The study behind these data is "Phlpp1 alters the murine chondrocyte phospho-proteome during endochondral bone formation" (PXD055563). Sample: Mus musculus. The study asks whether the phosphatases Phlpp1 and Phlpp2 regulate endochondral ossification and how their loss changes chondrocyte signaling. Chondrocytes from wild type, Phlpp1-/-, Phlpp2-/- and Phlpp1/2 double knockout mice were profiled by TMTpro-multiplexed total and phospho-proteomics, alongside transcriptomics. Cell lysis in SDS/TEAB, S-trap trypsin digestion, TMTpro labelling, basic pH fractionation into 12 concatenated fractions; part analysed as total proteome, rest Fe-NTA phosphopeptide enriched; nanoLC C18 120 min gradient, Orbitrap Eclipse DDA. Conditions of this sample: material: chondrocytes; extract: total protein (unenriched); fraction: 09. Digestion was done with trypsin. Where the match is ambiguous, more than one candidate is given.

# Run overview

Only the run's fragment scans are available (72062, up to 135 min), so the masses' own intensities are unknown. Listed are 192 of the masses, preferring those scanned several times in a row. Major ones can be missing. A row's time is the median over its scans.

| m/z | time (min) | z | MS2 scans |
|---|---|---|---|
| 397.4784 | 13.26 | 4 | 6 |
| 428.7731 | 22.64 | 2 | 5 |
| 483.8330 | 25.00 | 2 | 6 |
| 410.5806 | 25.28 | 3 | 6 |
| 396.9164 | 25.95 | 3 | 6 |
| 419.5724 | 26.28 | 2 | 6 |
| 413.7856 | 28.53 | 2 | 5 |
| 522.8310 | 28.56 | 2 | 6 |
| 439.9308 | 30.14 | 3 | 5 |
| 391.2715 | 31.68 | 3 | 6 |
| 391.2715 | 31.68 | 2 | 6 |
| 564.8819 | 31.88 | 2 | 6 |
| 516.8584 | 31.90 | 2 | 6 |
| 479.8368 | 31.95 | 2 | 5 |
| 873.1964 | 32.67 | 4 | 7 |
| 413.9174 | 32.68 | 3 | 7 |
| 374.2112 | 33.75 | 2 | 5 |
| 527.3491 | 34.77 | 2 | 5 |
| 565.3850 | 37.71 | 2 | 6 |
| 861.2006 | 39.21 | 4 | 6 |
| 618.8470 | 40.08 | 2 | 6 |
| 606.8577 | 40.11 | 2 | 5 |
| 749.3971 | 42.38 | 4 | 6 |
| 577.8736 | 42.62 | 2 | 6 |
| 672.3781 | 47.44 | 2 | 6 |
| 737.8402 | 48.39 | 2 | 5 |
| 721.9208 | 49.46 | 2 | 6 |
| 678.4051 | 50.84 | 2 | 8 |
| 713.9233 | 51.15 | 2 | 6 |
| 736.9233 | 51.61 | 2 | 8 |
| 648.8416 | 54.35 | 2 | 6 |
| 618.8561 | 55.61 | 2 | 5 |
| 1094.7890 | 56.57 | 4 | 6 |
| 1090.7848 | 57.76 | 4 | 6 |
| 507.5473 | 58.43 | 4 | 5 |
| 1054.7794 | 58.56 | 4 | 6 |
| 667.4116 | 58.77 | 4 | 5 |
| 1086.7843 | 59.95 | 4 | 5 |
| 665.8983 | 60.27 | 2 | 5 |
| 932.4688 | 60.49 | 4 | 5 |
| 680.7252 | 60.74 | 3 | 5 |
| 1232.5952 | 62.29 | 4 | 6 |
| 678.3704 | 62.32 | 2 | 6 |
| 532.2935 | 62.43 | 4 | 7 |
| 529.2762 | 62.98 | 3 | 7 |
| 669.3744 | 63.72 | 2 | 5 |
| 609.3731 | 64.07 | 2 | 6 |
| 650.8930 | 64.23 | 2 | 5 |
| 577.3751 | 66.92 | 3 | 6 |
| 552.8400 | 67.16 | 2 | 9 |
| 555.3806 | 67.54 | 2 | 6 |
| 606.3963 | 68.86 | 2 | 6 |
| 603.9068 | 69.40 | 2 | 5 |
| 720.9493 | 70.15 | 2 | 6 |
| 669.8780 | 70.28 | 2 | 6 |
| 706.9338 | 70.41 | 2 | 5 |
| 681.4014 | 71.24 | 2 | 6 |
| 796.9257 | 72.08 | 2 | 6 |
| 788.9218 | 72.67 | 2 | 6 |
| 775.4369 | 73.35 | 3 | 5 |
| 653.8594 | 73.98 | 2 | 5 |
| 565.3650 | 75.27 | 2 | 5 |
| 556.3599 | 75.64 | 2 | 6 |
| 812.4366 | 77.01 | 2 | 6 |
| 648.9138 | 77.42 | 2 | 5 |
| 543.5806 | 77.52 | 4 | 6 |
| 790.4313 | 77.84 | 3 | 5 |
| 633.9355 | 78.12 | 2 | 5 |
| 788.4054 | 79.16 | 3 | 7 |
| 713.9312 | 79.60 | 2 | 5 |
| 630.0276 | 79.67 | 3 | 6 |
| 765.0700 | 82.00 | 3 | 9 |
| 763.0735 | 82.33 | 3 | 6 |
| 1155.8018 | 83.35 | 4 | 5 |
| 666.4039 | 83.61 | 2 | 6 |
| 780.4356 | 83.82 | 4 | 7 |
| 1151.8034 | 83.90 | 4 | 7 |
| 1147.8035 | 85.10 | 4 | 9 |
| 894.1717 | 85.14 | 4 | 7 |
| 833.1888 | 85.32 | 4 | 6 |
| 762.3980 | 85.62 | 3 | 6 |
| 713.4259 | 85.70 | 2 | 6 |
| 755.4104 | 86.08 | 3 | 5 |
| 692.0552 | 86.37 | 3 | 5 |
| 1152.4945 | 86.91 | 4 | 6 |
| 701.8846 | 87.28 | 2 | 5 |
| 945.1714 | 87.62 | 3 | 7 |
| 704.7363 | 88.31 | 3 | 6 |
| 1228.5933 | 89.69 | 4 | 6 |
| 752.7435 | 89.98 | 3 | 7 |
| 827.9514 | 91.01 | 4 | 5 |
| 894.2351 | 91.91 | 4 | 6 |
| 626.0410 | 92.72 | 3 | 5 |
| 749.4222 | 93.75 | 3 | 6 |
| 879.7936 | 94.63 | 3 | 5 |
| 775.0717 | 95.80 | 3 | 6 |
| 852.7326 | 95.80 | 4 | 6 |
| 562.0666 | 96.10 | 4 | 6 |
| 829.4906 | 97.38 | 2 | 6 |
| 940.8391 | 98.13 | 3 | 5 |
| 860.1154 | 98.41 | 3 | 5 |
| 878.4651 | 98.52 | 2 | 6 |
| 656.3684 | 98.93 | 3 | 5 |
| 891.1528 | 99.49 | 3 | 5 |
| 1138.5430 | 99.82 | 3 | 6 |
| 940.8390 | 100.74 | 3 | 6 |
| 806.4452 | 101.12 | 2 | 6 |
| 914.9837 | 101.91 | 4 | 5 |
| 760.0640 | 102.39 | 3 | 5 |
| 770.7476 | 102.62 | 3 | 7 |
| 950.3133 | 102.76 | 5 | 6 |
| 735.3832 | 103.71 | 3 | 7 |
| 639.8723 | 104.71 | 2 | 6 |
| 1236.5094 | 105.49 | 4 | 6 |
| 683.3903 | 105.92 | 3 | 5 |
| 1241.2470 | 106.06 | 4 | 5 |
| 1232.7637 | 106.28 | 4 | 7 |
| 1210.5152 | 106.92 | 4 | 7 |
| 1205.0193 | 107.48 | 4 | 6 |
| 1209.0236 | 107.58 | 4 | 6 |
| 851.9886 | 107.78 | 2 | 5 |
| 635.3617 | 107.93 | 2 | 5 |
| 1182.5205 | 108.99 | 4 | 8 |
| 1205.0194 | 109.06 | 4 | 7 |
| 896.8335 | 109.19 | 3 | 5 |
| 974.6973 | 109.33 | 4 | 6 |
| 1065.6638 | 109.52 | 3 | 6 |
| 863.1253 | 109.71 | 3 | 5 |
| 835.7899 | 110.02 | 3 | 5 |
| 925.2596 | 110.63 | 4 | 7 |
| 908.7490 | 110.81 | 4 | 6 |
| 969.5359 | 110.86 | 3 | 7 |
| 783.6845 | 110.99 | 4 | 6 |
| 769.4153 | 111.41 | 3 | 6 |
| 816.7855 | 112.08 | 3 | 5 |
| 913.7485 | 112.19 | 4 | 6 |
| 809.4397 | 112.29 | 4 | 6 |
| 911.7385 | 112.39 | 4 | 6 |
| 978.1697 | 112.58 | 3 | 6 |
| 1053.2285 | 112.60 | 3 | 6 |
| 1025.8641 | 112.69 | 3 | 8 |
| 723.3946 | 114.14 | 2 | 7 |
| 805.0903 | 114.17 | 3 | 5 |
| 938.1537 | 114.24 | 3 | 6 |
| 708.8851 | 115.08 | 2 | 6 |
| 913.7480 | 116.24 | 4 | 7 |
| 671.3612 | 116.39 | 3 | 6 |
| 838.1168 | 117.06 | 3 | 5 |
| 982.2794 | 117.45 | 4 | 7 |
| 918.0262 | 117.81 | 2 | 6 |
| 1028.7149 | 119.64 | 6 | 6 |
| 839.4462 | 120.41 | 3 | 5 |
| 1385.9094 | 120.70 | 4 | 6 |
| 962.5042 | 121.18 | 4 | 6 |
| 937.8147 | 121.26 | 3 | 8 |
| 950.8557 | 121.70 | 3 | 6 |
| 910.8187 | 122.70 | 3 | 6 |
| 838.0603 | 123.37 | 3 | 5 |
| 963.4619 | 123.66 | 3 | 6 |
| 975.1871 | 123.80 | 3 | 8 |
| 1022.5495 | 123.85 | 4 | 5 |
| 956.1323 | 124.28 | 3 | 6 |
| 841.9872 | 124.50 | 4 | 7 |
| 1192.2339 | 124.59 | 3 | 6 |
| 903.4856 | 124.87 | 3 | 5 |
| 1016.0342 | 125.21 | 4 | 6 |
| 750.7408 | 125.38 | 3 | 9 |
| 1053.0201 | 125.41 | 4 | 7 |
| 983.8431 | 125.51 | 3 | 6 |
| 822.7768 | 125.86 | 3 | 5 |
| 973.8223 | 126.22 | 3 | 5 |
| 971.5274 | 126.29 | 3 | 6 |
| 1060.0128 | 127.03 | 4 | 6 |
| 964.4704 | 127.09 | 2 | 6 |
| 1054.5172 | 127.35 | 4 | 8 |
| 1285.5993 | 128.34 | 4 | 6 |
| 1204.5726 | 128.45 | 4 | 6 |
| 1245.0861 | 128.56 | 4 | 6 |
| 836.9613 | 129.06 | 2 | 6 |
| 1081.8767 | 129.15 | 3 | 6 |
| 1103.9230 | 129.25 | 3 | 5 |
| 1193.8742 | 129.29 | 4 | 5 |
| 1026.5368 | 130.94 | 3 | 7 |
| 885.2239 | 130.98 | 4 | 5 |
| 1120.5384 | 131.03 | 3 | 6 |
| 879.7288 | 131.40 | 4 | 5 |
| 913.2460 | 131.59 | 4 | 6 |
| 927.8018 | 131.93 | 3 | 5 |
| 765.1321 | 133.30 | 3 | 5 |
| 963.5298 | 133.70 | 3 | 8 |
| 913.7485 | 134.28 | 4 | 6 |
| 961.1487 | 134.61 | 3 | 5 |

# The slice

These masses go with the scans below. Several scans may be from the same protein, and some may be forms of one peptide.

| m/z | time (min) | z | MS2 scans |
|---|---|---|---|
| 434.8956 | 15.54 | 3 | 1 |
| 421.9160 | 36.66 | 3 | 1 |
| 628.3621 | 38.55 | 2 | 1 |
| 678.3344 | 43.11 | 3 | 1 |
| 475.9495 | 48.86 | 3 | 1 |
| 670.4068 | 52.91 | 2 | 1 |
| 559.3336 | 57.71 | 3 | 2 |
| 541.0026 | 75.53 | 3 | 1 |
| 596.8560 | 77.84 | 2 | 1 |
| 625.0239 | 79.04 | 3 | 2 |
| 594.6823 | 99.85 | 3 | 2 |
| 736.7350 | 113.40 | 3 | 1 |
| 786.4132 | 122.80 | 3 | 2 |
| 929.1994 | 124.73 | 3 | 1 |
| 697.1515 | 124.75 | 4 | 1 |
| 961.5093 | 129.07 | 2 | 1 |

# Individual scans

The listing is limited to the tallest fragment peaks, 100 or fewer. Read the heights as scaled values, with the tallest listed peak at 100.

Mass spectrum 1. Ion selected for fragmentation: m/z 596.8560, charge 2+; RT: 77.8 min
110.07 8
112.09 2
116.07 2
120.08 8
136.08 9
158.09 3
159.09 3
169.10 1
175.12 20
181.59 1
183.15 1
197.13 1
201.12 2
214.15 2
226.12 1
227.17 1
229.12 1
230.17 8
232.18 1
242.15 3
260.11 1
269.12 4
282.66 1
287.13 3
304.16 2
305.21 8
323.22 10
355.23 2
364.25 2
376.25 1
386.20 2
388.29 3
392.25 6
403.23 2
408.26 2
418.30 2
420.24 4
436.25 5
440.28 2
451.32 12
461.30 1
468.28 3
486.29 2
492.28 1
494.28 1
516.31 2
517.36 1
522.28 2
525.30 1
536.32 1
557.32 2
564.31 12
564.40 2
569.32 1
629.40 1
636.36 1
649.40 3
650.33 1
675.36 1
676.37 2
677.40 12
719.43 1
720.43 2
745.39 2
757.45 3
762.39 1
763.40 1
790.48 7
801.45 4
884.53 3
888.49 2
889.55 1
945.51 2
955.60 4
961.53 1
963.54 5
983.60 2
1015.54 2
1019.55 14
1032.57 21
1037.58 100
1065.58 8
Peptide: [TMTpro]-MQILVER
Estimated confidence: 0.99
Peak identities: 112.09 (imm R-17), 158.09 (y1-17), 175.12 (y1), 287.13 (y2-17), 304.16 (y2), 305.21 (intact tag), 355.23 (internal-QIL), 386.20 (y3-17), 403.23 (y3), 408.26 (a1), 436.25 (b1), 516.31 (y4), 536.32 (a2), 564.31 (b2), 629.40 (y5), 649.40 (a3), 677.40 (b3), 757.45 (y6), 790.48 (b4), 889.55 (b5)

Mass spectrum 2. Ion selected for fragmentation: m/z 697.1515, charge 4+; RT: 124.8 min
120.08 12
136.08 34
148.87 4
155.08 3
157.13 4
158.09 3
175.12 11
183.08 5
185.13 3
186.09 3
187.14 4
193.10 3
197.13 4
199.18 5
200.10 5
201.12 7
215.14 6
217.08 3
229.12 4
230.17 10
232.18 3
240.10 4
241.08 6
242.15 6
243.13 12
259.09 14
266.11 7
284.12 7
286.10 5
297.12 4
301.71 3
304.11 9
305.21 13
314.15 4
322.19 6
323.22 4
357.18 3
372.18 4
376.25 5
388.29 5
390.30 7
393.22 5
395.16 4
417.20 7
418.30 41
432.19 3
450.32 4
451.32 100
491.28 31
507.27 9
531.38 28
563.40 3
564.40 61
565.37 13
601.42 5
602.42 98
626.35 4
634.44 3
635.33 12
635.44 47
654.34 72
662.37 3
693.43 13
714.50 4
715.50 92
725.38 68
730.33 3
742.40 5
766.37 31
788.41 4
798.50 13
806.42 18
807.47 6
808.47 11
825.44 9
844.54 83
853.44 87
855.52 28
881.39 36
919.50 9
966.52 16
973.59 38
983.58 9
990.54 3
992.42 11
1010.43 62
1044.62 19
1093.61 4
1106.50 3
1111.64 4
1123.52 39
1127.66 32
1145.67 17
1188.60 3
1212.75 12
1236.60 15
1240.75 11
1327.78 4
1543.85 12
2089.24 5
Peptide: [TMTpro]-LLALEEATLSTDLQQGYALK[TMTpro]
Estimated confidence: 0.99
Peak identities: 136.08 (imm Y), 157.13 (internal-LA-28), 158.09 (internal-QG-28), 185.13 (internal-LA), 186.09 (internal-QG), 187.14 (internal-TL-28), 197.13 (internal-TL-18), 201.12 (internal-LS), 215.14 (internal-TL), 217.08 (internal-TD), 229.12 (internal-DL), 241.08 (internal-EE-18), 242.15 (internal-LQ), 243.13 (internal-LE), 259.09 (internal-EE), 286.10 (internal-STD-18), 304.11 (internal-STD), 305.21 (intact tag), 314.15 (internal-QQG), 357.18 (internal-DLQ), 372.18 (internal-LEE), 390.30 (a1), 417.20 (internal-LSTD), 418.30 (b1), 451.32 (y1), 531.38 (b2), 564.40 (y2), 602.42 (b3), 635.44 (y3), 715.50 (b4), 798.50 (y4), 844.54 (b5), 855.52 (y5), 973.59 (b6), 983.58 (y6), 1044.62 (b7), 1111.64 (y7), 1127.66 (b8-18), 1145.67 (b8), 1240.75 (b9-18), 1327.78 (b10-18), 1543.85 (b12-18)
Probably co-isolated: [TMTpro]-ADYAQLLEDMQNAFR [z=3] - 175.12 (y1), 322.19 (y2), 393.22 (y3), 491.28 (b2), 507.27 (y4), 635.33 (y5), 654.34 (b3), 725.38 (b4), 766.37 (y6), 853.44 (b5), 881.39 (y7), 966.52 (b6), 1010.43 (y8), 1123.52 (y9), 1236.60 (y10)

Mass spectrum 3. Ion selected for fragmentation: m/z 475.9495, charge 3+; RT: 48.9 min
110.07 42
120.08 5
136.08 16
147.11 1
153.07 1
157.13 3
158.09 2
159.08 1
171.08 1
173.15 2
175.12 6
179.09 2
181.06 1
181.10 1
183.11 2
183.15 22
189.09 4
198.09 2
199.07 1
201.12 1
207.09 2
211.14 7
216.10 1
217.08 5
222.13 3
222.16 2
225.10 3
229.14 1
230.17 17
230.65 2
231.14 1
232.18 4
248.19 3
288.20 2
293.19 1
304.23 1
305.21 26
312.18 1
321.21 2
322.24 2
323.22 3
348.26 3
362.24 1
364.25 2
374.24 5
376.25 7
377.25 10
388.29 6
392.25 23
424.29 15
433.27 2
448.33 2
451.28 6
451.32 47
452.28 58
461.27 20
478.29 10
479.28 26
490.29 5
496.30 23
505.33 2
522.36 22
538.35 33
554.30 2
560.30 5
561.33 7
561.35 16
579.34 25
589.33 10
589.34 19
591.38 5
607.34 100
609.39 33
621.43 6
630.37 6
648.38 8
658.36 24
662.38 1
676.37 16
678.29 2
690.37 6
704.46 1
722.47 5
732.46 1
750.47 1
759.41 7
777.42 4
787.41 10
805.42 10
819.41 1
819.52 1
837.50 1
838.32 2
Peptide: [TMTpro]-FHSEVAK[TMTpro]
Estimated confidence: 0.99
Peak identities: 110.07 (imm H), 120.08 (imm F), 305.21 (intact tag), 424.29 (a1), 451.32 (y1), 452.28 (b1), 505.33 (y2-17), 522.36 (y2), 561.35 (a2), 589.34 (b2), 621.43 (y3), 648.38 (a3), 658.36 (b3-18), 676.37 (b3), 732.46 (y4-18), 750.47 (y4), 777.42 (a4), 787.41 (b4-18), 805.42 (b4), 837.50 (y5)

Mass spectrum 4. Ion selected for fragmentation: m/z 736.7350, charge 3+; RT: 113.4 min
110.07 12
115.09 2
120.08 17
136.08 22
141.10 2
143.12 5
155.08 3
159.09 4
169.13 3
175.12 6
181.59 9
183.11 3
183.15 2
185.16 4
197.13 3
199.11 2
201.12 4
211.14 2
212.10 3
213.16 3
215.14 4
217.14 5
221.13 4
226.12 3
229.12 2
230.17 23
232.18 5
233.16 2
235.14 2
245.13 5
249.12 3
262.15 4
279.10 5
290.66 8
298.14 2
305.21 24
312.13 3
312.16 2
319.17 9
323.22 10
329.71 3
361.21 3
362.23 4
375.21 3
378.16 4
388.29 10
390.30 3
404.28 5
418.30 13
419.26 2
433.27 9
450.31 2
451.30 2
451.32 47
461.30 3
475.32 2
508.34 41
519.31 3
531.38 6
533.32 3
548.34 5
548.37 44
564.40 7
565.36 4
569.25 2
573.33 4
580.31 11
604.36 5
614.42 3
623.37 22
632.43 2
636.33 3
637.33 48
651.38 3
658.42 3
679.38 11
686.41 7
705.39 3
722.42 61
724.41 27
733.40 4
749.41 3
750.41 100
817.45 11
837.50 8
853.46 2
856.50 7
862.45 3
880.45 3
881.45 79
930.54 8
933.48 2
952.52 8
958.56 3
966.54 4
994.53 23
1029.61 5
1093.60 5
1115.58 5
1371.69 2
Peptide: [TMTpro]-GAM[Oxidation]GIMLVYDITN[Deamidated]GK[TMTpro]
Estimated confidence: 0.99
Peak identities: 136.08 (imm Y), 185.16 (internal-LV-28), 197.13 (internal-IT-18), 201.12 (internal-DI-28), 213.16 (internal-LV), 215.14 (internal-IT), 217.14 (internal-IM-28), 229.12 (internal-DI), 245.13 (internal-IM), 279.10 (internal-YD), 305.21 (intact tag), 362.23 (b1), 378.16 (internal-VYD), 419.26 (y5^2), 433.27 (b2), 451.32 (y1), 508.34 (y2), 573.33 (b4-64), 580.31 (b3), 623.37 (y3), 637.33 (b4), 686.41 (b5-64), 722.42 (a5), 724.41 (y4), 750.41 (b5), 817.45 (b6-64), 837.50 (y5), 853.46 (a6), 881.45 (b6), 930.54 (b7-64), 952.52 (y6), 966.54 (a7), 994.53 (b7), 1029.61 (b8-64), 1093.60 (b8), 1115.58 (y7), 1371.69 (b10)

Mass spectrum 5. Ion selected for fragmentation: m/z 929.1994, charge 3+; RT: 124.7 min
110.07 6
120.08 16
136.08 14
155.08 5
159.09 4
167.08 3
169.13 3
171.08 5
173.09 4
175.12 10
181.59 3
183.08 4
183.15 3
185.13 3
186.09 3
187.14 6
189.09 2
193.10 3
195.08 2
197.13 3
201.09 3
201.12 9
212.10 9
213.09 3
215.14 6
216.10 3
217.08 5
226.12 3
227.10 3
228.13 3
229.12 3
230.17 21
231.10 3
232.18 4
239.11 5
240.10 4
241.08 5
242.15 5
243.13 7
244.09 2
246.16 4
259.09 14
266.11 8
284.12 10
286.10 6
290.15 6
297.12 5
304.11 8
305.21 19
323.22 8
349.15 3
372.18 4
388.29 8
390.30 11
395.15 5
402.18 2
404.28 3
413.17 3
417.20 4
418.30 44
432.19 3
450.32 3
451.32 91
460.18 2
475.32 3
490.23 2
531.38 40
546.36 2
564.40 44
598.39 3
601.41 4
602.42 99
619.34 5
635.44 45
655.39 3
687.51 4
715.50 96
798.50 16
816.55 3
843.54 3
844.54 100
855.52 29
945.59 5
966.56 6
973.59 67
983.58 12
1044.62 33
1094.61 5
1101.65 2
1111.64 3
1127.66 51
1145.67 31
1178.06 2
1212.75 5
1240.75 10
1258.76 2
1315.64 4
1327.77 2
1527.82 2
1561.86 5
The same neutral mass as scan 2, in a different charge state and at about the same time. Shared peaks include scan 2's b8, y1, y2, y3, y4, y5, y6 and y7.
Peptide: [TMTpro]-LLALEEATLSTDLQQGYALK[TMTpro]
Estimated confidence: 0.99
Peak identities: 136.08 (imm Y), 155.08 (internal-AT-18), 171.08 (internal-ST-18), 173.09 (internal-AT), 183.08 (internal-EA-18), 185.13 (internal-LA), 186.09 (internal-QG), 187.14 (internal-TL-28), 189.09 (internal-ST), 197.13 (internal-TL-18), 201.09 (internal-EA), 201.12 (internal-LS), 215.14 (internal-TL), 217.08 (internal-TD), 229.12 (internal-DL), 231.10 (internal-EE-28), 241.08 (internal-EE-18), 242.15 (internal-LQ), 243.13 (internal-LE), 259.09 (internal-EE), 286.10 (internal-STD-18), 304.11 (internal-STD), 305.21 (intact tag), 349.15 (internal-QGY), 372.18 (internal-LEE), 390.30 (a1), 417.20 (internal-LSTD), 418.30 (b1), 451.32 (y1), 531.38 (b2), 564.40 (y2), 602.42 (b3), 635.44 (y3), 687.51 (a4), 715.50 (b4), 798.50 (y4), 816.55 (a5), 844.54 (b5), 855.52 (y5), 945.59 (a6), 966.56 (y6-17), 973.59 (b6), 983.58 (y6), 1044.62 (b7), 1094.61 (y7-17), 1111.64 (y7), 1127.66 (b8-18), 1145.67 (b8), 1240.75 (b9-18), 1258.76 (b9), 1327.77 (b10-18), 1527.82 (y11), 1561.86 (b12)

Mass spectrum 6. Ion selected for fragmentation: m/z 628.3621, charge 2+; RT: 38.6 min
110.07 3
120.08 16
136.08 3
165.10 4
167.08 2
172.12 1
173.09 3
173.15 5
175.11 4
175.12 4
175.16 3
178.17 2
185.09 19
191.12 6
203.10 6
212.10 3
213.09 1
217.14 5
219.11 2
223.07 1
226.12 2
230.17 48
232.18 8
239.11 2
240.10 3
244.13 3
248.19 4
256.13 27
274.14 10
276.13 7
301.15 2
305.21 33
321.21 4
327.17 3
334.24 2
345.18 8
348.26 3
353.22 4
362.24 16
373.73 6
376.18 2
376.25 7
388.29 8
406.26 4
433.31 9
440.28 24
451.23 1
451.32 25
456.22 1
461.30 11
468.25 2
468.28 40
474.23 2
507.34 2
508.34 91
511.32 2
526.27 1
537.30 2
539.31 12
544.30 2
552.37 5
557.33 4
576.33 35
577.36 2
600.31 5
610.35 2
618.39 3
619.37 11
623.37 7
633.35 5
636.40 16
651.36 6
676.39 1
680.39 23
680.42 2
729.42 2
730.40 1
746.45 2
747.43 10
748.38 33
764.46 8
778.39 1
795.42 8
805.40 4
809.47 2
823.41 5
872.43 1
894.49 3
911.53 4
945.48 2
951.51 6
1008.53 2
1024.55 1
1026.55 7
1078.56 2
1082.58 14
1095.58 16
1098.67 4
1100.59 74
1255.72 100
Peptide: [TMTpro]-GVDGN[Deamidated]GK[TMTpro]
Estimated confidence: 0.99
Peak identities: 305.21 (intact tag), 334.24 (a1), 362.24 (b1), 433.31 (a2), 451.32 (y1), 461.30 (b2), 508.34 (y2), 576.33 (b3), 623.37 (y3), 633.35 (b4), 680.39 (y4), 748.38 (b5), 778.39 (y5-17), 795.42 (y5), 805.40 (b6), 894.49 (y6), 1255.72 (prec)

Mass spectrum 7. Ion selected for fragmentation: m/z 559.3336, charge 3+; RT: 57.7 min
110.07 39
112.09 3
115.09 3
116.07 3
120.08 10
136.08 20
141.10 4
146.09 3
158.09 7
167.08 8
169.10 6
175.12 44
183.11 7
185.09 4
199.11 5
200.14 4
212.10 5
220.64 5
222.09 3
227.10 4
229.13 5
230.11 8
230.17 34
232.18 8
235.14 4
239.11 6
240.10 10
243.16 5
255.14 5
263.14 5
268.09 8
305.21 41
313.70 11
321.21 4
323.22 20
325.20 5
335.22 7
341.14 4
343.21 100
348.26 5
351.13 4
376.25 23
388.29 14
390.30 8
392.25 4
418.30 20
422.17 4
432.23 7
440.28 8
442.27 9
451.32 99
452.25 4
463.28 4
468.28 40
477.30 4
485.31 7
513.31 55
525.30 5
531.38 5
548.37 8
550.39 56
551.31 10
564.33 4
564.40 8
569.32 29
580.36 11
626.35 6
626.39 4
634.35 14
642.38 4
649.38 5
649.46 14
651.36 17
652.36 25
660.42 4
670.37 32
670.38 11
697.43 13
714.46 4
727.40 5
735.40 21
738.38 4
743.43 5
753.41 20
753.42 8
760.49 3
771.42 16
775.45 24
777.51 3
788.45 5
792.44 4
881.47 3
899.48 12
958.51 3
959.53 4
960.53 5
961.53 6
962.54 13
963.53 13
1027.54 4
Peptide: [TMTpro]-YTTTQQVVK[TMTpro]
Estimated confidence: 0.99
Peak identities: 136.08 (imm Y), 305.21 (intact tag), 440.28 (a1), 451.32 (y1), 468.28 (b1), 550.39 (y2), 551.31 (b2-18), 569.32 (b2), 642.38 (a3), 649.46 (y3), 652.36 (b3-18), 670.37 (b3), 743.43 (a4), 753.41 (b4-18), 760.49 (y4-17), 771.42 (b4), 777.51 (y4), 881.47 (b5-18), 899.48 (b5), 1027.54 (b6)

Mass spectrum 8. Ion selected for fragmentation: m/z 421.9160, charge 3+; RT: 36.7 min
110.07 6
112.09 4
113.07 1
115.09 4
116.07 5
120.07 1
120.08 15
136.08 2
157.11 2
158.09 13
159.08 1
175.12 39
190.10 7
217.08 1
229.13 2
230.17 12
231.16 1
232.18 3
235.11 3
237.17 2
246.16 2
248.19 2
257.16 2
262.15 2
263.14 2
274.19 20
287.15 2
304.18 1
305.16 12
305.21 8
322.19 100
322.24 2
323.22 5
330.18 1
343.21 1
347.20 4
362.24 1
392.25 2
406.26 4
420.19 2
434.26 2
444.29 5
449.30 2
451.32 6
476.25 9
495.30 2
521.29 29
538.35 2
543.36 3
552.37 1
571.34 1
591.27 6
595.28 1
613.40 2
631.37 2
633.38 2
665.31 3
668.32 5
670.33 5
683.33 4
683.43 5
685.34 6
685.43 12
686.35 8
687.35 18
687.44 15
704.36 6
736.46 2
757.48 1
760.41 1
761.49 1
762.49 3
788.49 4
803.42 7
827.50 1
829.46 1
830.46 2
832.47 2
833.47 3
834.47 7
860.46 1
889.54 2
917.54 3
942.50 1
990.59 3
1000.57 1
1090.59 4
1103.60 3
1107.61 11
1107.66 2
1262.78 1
Peptide: [TMTpro]-RVLDETAR
Estimated confidence: 0.99
Peak identities: 112.09 (imm R-17), 157.11 (y1-18), 158.09 (y1-17), 175.12 (y1), 229.13 (y2-17), 231.16 (b1^2), 246.16 (y2), 305.21 (intact tag), 330.18 (y3-17), 347.20 (y3), 476.25 (y4), 543.36 (b2-17), 591.27 (y5), 686.35 (y6-18), 704.36 (y6), 788.49 (b4), 803.42 (y7), 889.54 (a5), 917.54 (b5), 1000.57 (b6-18)

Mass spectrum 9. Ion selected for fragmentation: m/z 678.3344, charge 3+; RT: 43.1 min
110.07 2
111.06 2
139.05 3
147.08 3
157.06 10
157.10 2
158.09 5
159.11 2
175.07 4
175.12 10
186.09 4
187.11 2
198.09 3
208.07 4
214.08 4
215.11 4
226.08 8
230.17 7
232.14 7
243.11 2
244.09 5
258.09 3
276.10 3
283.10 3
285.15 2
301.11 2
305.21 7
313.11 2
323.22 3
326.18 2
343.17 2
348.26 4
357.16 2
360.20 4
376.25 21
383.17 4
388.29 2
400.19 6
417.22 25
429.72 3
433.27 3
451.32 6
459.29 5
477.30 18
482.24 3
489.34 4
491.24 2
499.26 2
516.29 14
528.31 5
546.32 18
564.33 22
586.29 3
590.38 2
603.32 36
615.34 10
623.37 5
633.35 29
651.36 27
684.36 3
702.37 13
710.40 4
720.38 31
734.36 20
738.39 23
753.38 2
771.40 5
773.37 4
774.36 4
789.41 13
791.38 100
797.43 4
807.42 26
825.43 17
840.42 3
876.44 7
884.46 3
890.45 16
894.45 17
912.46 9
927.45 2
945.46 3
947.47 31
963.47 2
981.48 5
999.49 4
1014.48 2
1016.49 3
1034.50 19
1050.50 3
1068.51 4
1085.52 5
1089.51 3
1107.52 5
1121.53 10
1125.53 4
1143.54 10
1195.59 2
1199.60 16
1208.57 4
Peptide: [TMTpro]-ATSSSSSSSGVGMSVGQGR
Estimated confidence: 0.99
Peak identities: 147.08 (internal-SS-28), 157.06 (internal-SS-18), 157.10 (internal-GV), 158.09 (y1-17), 159.11 (internal-SV-28), 175.07 (internal-SS), 175.12 (y1), 186.09 (internal-GQ), 187.11 (internal-SV), 215.11 (y2-17), 232.14 (y2), 243.11 (internal-GQG), 258.09 (internal-GMS-18), 276.10 (internal-GMS), 285.15 (internal-VGQ), 305.21 (intact tag), 343.17 (y3-17), 348.26 (a1), 360.20 (y3), 376.25 (b1), 400.19 (y4-17), 417.22 (y4), 459.29 (b2-18), 477.30 (b2), 499.26 (y5-17), 516.29 (y5), 546.32 (b3-18), 564.33 (b3), 586.29 (y6-17), 603.32 (y6), 623.37 (a4), 633.35 (b4-18), 651.36 (b4), 710.40 (a5), 720.38 (b5-18), 734.36 (y7), 738.39 (b5), 773.37 (y8-18), 774.36 (y8-17), 791.38 (y8), 797.43 (a6), 807.42 (b6-18), 825.43 (b6), 884.46 (a7), 890.45 (y9), 894.45 (b7-18), 912.46 (b7), 947.47 (y10), 981.48 (b8-18), 999.49 (b8), 1016.49 (y11-18), 1034.50 (y11), 1068.51 (b9-18), 1121.53 (y12), 1125.53 (b10-18), 1143.54 (b10), 1208.57 (y13)

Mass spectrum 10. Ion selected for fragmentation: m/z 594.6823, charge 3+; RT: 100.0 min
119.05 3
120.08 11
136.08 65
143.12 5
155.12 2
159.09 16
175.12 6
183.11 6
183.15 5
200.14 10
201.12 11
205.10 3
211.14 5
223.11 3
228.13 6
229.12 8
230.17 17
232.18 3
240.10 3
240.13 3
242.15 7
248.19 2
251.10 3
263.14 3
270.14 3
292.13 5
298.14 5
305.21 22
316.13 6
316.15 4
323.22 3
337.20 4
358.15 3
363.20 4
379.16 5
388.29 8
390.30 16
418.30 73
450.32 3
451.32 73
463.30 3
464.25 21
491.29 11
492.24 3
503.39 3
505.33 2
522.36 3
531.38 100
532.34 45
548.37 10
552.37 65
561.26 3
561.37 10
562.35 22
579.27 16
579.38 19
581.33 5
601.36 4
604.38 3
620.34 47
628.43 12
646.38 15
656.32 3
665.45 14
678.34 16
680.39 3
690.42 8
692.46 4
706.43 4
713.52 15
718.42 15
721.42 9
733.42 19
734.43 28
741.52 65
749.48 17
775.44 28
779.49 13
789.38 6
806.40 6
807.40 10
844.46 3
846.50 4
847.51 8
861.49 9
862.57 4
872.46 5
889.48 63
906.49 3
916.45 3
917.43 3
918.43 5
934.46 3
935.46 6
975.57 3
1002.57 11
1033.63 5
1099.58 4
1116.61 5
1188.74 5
Peptide: VESLSYQLLGLQK[TMTpro]
Estimated confidence: 0.99
Peak identities: 136.08 (imm Y), 201.12 (a2), 229.12 (b2), 298.14 (b3-18), 305.21 (intact tag), 316.15 (b3), 379.16 (internal-SYQ), 451.32 (y1), 492.24 (internal-LSYQ), 561.37 (y2-18), 562.35 (y2-17), 579.38 (y2), 692.46 (y3), 749.48 (y4), 789.38 (b7-18), 862.57 (y5)

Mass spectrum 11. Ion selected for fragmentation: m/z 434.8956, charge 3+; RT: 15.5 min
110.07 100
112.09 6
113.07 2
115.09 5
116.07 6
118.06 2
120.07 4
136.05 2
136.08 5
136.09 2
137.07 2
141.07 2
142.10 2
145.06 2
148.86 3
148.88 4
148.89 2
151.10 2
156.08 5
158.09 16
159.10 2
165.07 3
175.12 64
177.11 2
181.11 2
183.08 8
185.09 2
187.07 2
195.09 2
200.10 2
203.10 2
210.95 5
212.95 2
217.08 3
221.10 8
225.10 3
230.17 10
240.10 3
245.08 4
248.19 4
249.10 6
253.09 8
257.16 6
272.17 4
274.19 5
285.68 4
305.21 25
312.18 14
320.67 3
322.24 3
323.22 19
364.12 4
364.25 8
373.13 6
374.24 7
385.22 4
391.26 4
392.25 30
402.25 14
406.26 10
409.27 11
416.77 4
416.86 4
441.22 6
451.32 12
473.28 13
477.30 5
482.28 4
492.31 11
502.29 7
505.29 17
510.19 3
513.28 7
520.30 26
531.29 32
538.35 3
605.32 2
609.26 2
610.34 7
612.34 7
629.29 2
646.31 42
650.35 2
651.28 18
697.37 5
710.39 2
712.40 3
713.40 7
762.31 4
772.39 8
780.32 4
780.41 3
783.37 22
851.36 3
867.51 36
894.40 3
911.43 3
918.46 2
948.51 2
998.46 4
Peptide: [TMTpro]-SQHDEQVR
Estimated confidence: 0.99
Peak identities: 110.07 (imm H), 112.09 (imm R-17), 158.09 (y1-17), 175.12 (y1), 217.08 (internal-DE-28), 225.10 (internal-HD-28), 245.08 (internal-DE), 253.09 (internal-HD), 257.16 (y2-17), 274.19 (y2), 305.21 (intact tag), 320.67 (b3-17^2), 364.25 (a1), 373.13 (internal-DEQ), 385.22 (y3-17), 392.25 (b1), 402.25 (y3), 492.31 (a2), 502.29 (b2-18), 510.19 (internal-QHDE), 513.28 (y4-18), 520.30 (b2), 531.29 (y4), 629.29 (y5-17), 646.31 (y5), 772.39 (b4), 783.37 (y6), 894.40 (y7-17), 911.43 (y7)

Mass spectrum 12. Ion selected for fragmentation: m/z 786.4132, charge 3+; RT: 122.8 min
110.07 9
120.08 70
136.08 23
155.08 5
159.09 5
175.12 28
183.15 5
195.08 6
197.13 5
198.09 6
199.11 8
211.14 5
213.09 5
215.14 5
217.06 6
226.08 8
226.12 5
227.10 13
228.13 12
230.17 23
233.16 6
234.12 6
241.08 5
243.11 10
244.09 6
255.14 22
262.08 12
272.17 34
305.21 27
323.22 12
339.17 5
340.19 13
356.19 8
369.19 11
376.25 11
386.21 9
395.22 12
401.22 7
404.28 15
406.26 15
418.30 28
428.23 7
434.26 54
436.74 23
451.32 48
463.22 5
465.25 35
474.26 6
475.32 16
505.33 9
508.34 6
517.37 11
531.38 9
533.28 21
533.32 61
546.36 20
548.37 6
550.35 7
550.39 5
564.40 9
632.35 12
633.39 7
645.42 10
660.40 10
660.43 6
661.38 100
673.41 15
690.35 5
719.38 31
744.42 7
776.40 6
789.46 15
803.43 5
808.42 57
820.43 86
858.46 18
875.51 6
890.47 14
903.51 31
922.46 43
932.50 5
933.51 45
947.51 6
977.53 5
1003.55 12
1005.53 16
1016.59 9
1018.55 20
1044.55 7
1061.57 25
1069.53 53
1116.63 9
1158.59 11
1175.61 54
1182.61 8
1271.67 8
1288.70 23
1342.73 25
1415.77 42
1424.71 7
Peptide: [TMTpro]-EVQM[Oxidation]NFLNQLTSVFNPR
Estimated confidence: 0.99
Peak identities: 120.08 (imm F), 175.12 (y1), 197.13 (internal-LT-18), 215.14 (internal-LT), 228.13 (internal-VQ), 243.11 (internal-NQ), 255.14 (y2-17), 262.08 (internal-M[Oxidation]N), 272.17 (y2), 305.21 (intact tag), 356.19 (internal-LNQ), 369.19 (y3-17), 386.21 (y3), 406.26 (a1), 434.26 (b1), 505.33 (a2), 533.28 (y4), 533.32 (b2), 632.35 (y5), 633.39 (a3), 661.38 (b3), 719.38 (y6), 744.42 (b4-64), 808.42 (b4), 820.43 (y7), 858.46 (b5-64), 922.46 (b5), 933.51 (y8), 1005.53 (b6-64), 1044.55 (y9-17), 1061.57 (y9), 1069.53 (b6), 1158.59 (y10-17), 1175.61 (y10), 1182.61 (b7), 1271.67 (y11-17), 1288.70 (y11), 1424.71 (b9)

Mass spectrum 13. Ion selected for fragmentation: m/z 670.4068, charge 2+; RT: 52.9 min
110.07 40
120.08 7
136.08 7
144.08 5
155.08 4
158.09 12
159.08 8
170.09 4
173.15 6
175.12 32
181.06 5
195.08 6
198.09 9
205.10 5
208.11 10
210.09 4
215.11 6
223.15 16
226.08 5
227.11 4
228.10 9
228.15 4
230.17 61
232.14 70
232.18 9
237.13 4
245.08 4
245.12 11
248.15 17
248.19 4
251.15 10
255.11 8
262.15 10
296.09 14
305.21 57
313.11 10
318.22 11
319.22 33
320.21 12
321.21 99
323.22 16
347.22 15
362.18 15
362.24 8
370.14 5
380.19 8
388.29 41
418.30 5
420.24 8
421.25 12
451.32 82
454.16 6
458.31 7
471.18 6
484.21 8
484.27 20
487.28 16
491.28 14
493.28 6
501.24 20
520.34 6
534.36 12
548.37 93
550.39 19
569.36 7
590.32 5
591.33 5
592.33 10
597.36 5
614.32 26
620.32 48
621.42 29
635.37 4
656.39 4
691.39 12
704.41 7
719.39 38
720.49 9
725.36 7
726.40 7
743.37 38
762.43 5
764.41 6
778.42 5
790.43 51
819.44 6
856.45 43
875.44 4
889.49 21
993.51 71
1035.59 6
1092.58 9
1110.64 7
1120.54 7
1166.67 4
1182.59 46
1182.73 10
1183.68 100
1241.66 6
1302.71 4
Peptide: [TMTpro]-GEEVAVK[TMTpro]
Estimated confidence: 0.99
Peak identities: 305.21 (intact tag), 362.24 (b1), 451.32 (y1), 491.28 (b2), 550.39 (y2), 592.33 (a3), 620.32 (b3), 621.42 (y3), 691.39 (a4), 719.39 (b4), 720.49 (y4), 762.43 (a5), 790.43 (b5), 889.49 (b6)

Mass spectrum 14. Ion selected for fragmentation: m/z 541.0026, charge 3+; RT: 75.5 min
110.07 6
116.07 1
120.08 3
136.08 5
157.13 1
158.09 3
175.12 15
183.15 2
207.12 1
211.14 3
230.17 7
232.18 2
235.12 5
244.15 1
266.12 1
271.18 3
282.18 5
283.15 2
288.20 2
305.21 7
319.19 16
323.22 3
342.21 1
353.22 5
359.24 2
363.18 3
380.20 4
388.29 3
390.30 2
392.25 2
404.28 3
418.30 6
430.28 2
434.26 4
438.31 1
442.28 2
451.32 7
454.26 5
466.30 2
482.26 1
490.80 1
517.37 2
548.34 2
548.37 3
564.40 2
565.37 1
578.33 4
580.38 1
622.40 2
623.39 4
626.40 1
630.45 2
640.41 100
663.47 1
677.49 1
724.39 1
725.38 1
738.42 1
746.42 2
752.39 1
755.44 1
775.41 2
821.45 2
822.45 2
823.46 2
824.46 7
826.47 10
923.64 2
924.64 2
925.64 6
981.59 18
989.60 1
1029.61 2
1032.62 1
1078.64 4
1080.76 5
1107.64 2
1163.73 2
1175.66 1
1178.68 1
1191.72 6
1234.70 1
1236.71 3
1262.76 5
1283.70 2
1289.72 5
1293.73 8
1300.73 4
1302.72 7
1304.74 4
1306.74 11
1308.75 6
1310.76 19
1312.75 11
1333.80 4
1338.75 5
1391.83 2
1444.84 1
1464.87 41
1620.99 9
Peptide: [TMTpro]-EK[TMTpro]DPLAALR
Estimated confidence: 0.99
Peak identities: 158.09 (y1-17), 175.12 (y1), 271.18 (y2-17), 282.18 (internal-PLA), 288.20 (y2), 305.21 (intact tag), 342.21 (y3-17), 353.22 (internal-PLAA), 359.24 (y3), 430.28 (y4), 434.26 (b1), 466.30 (internal-PLAAL), 623.39 (y6-17), 640.41 (y6), 738.42 (y7-17), 755.44 (y7), 981.59 (b3), 1078.64 (b4), 1163.73 (a5), 1191.72 (b5), 1262.76 (b6), 1333.80 (b7), 1620.99 (prec)

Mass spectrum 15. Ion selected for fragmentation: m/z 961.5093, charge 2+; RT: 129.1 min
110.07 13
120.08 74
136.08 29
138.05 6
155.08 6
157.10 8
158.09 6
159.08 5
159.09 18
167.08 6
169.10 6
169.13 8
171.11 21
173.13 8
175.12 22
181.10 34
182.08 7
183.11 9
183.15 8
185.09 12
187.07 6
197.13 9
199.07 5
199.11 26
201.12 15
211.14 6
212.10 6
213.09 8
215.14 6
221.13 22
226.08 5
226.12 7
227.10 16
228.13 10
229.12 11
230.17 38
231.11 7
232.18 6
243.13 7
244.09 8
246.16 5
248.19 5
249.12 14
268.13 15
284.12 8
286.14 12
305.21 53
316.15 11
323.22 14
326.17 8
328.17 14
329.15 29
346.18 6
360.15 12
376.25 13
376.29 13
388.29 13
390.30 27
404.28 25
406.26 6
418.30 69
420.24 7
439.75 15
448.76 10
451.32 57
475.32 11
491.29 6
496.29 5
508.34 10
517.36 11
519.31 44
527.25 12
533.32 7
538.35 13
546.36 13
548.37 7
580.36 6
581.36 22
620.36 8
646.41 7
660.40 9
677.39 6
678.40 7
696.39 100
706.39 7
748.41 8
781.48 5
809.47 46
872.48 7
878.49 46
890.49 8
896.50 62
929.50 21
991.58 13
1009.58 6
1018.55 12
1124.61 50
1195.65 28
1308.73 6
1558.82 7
Peptide: [TMTpro]-IYDLSIDALSPTFY
Estimated confidence: 0.99
Peak identities: 120.08 (imm F), 136.08 (imm Y), 182.08 (y1), 268.13 (internal-SPT-18), 286.14 (internal-SPT), 305.21 (intact tag), 316.15 (internal-DLS), 328.17 (internal-PTF-18), 329.15 (y2), 346.18 (internal-PTF), 390.30 (a1), 418.30 (b1), 527.25 (y4), 581.36 (b2), 696.39 (b3), 781.48 (a4), 809.47 (b4), 878.49 (b5-18), 896.50 (b5), 991.58 (b6-18), 1009.58 (b6), 1124.61 (b7), 1195.65 (b8), 1308.73 (b9)

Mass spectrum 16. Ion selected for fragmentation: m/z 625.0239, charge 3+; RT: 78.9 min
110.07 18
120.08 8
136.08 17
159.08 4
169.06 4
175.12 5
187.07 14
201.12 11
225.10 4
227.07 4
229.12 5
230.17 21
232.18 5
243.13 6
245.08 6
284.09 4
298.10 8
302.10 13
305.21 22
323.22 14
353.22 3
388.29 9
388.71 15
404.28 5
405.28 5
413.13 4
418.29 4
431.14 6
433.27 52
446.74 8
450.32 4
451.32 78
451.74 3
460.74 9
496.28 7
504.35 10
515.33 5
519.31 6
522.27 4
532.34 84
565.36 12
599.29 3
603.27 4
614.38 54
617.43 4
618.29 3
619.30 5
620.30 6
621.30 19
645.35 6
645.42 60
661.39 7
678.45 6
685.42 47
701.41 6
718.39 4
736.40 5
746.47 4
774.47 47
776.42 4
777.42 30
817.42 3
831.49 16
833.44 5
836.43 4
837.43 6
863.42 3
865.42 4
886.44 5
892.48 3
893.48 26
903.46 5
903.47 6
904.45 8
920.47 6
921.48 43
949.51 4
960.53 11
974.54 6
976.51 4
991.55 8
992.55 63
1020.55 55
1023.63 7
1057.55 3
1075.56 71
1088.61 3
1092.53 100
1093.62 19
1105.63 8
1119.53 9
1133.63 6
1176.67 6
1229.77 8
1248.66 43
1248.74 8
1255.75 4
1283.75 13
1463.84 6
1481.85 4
Peptide: [TMTpro]-QVLEGEDIAYK[TMTpro]
Estimated confidence: 0.99
Peak identities: 136.08 (imm Y), 284.09 (internal-GED-18), 302.10 (internal-GED), 305.21 (intact tag), 405.28 (a1), 431.14 (internal-EGED), 433.27 (b1), 451.32 (y1), 504.35 (a2), 532.34 (b2), 614.38 (y2), 617.43 (a3), 645.42 (b3), 685.42 (y3), 746.47 (a4), 774.47 (b4), 831.49 (b5), 960.53 (b6), 1057.55 (b7-18), 1075.56 (b7)

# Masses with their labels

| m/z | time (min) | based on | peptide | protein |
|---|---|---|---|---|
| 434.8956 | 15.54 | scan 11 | [TMTpro]-SQHDEQVR | Lmnb2 |
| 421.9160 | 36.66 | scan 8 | [TMTpro]-RVLDETAR | Lmnb2 |
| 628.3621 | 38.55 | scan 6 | [TMTpro]-GVDGN[Deamidated]GK[TMTpro] | Ubr4 |
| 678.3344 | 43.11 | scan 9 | [TMTpro]-ATSSSSSSSGVGMSVGQGR | Lmnb2 |
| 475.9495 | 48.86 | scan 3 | [TMTpro]-FHSEVAK[TMTpro] | Gga2 |
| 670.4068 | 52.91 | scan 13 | [TMTpro]-GEEVAVK[TMTpro] | Lmnb2 (or a close relative) |
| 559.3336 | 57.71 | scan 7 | [TMTpro]-YTTTQQVVK[TMTpro] | Ubr4 |
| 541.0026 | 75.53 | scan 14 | [TMTpro]-EK[TMTpro]DPLAALR | Ubr4 |
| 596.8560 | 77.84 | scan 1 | [TMTpro]-MQILVER | Ubr4 |
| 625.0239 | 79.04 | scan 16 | [TMTpro]-QVLEGEDIAYK[TMTpro] | Lmnb2 |
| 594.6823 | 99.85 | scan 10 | VESLSYQLLGLQK[TMTpro] | Lmnb2 |
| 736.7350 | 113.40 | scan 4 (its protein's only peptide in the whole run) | [TMTpro]-GAM[Oxidation]GIMLVYDITN[Deamidated]GK[TMTpro] | Rab10 (rests on one peptide) |
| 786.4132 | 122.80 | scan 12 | [TMTpro]-EVQM[Oxidation]NFLNQLTSVFNPR | Ubr4 |
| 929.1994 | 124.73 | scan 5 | [TMTpro]-LLALEEATLSTDLQQGYALK[TMTpro] | Ubr4 |
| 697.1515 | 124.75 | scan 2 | [TMTpro]-LLALEEATLSTDLQQGYALK[TMTpro] | Ubr4 |
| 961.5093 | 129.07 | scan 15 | [TMTpro]-IYDLSIDALSPTFY | Ubr4 |

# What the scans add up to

- Scans 1, 2, 5, 6, 7, 12, 14 and 15: 7 peptides of E3 ubiquitin-protein ligase UBR4 (Ubr4, A2AN08). These scans cover residues 188-204, 435-443, 2023-2036, 3553-3561, 4076-4082, 4217-4236 and 4628-4634 of its 5180 residues.
- Scans 8, 9, 10, 11, 13 and 16: 6 peptides of Lamin-B2 (Lmnb2, P21619). These scans cover residues 83-90, 243-250, 292-304, 395-413, 482-492 and 545-551 of its 596 residues. 1 of the peptides could also come from a close relative.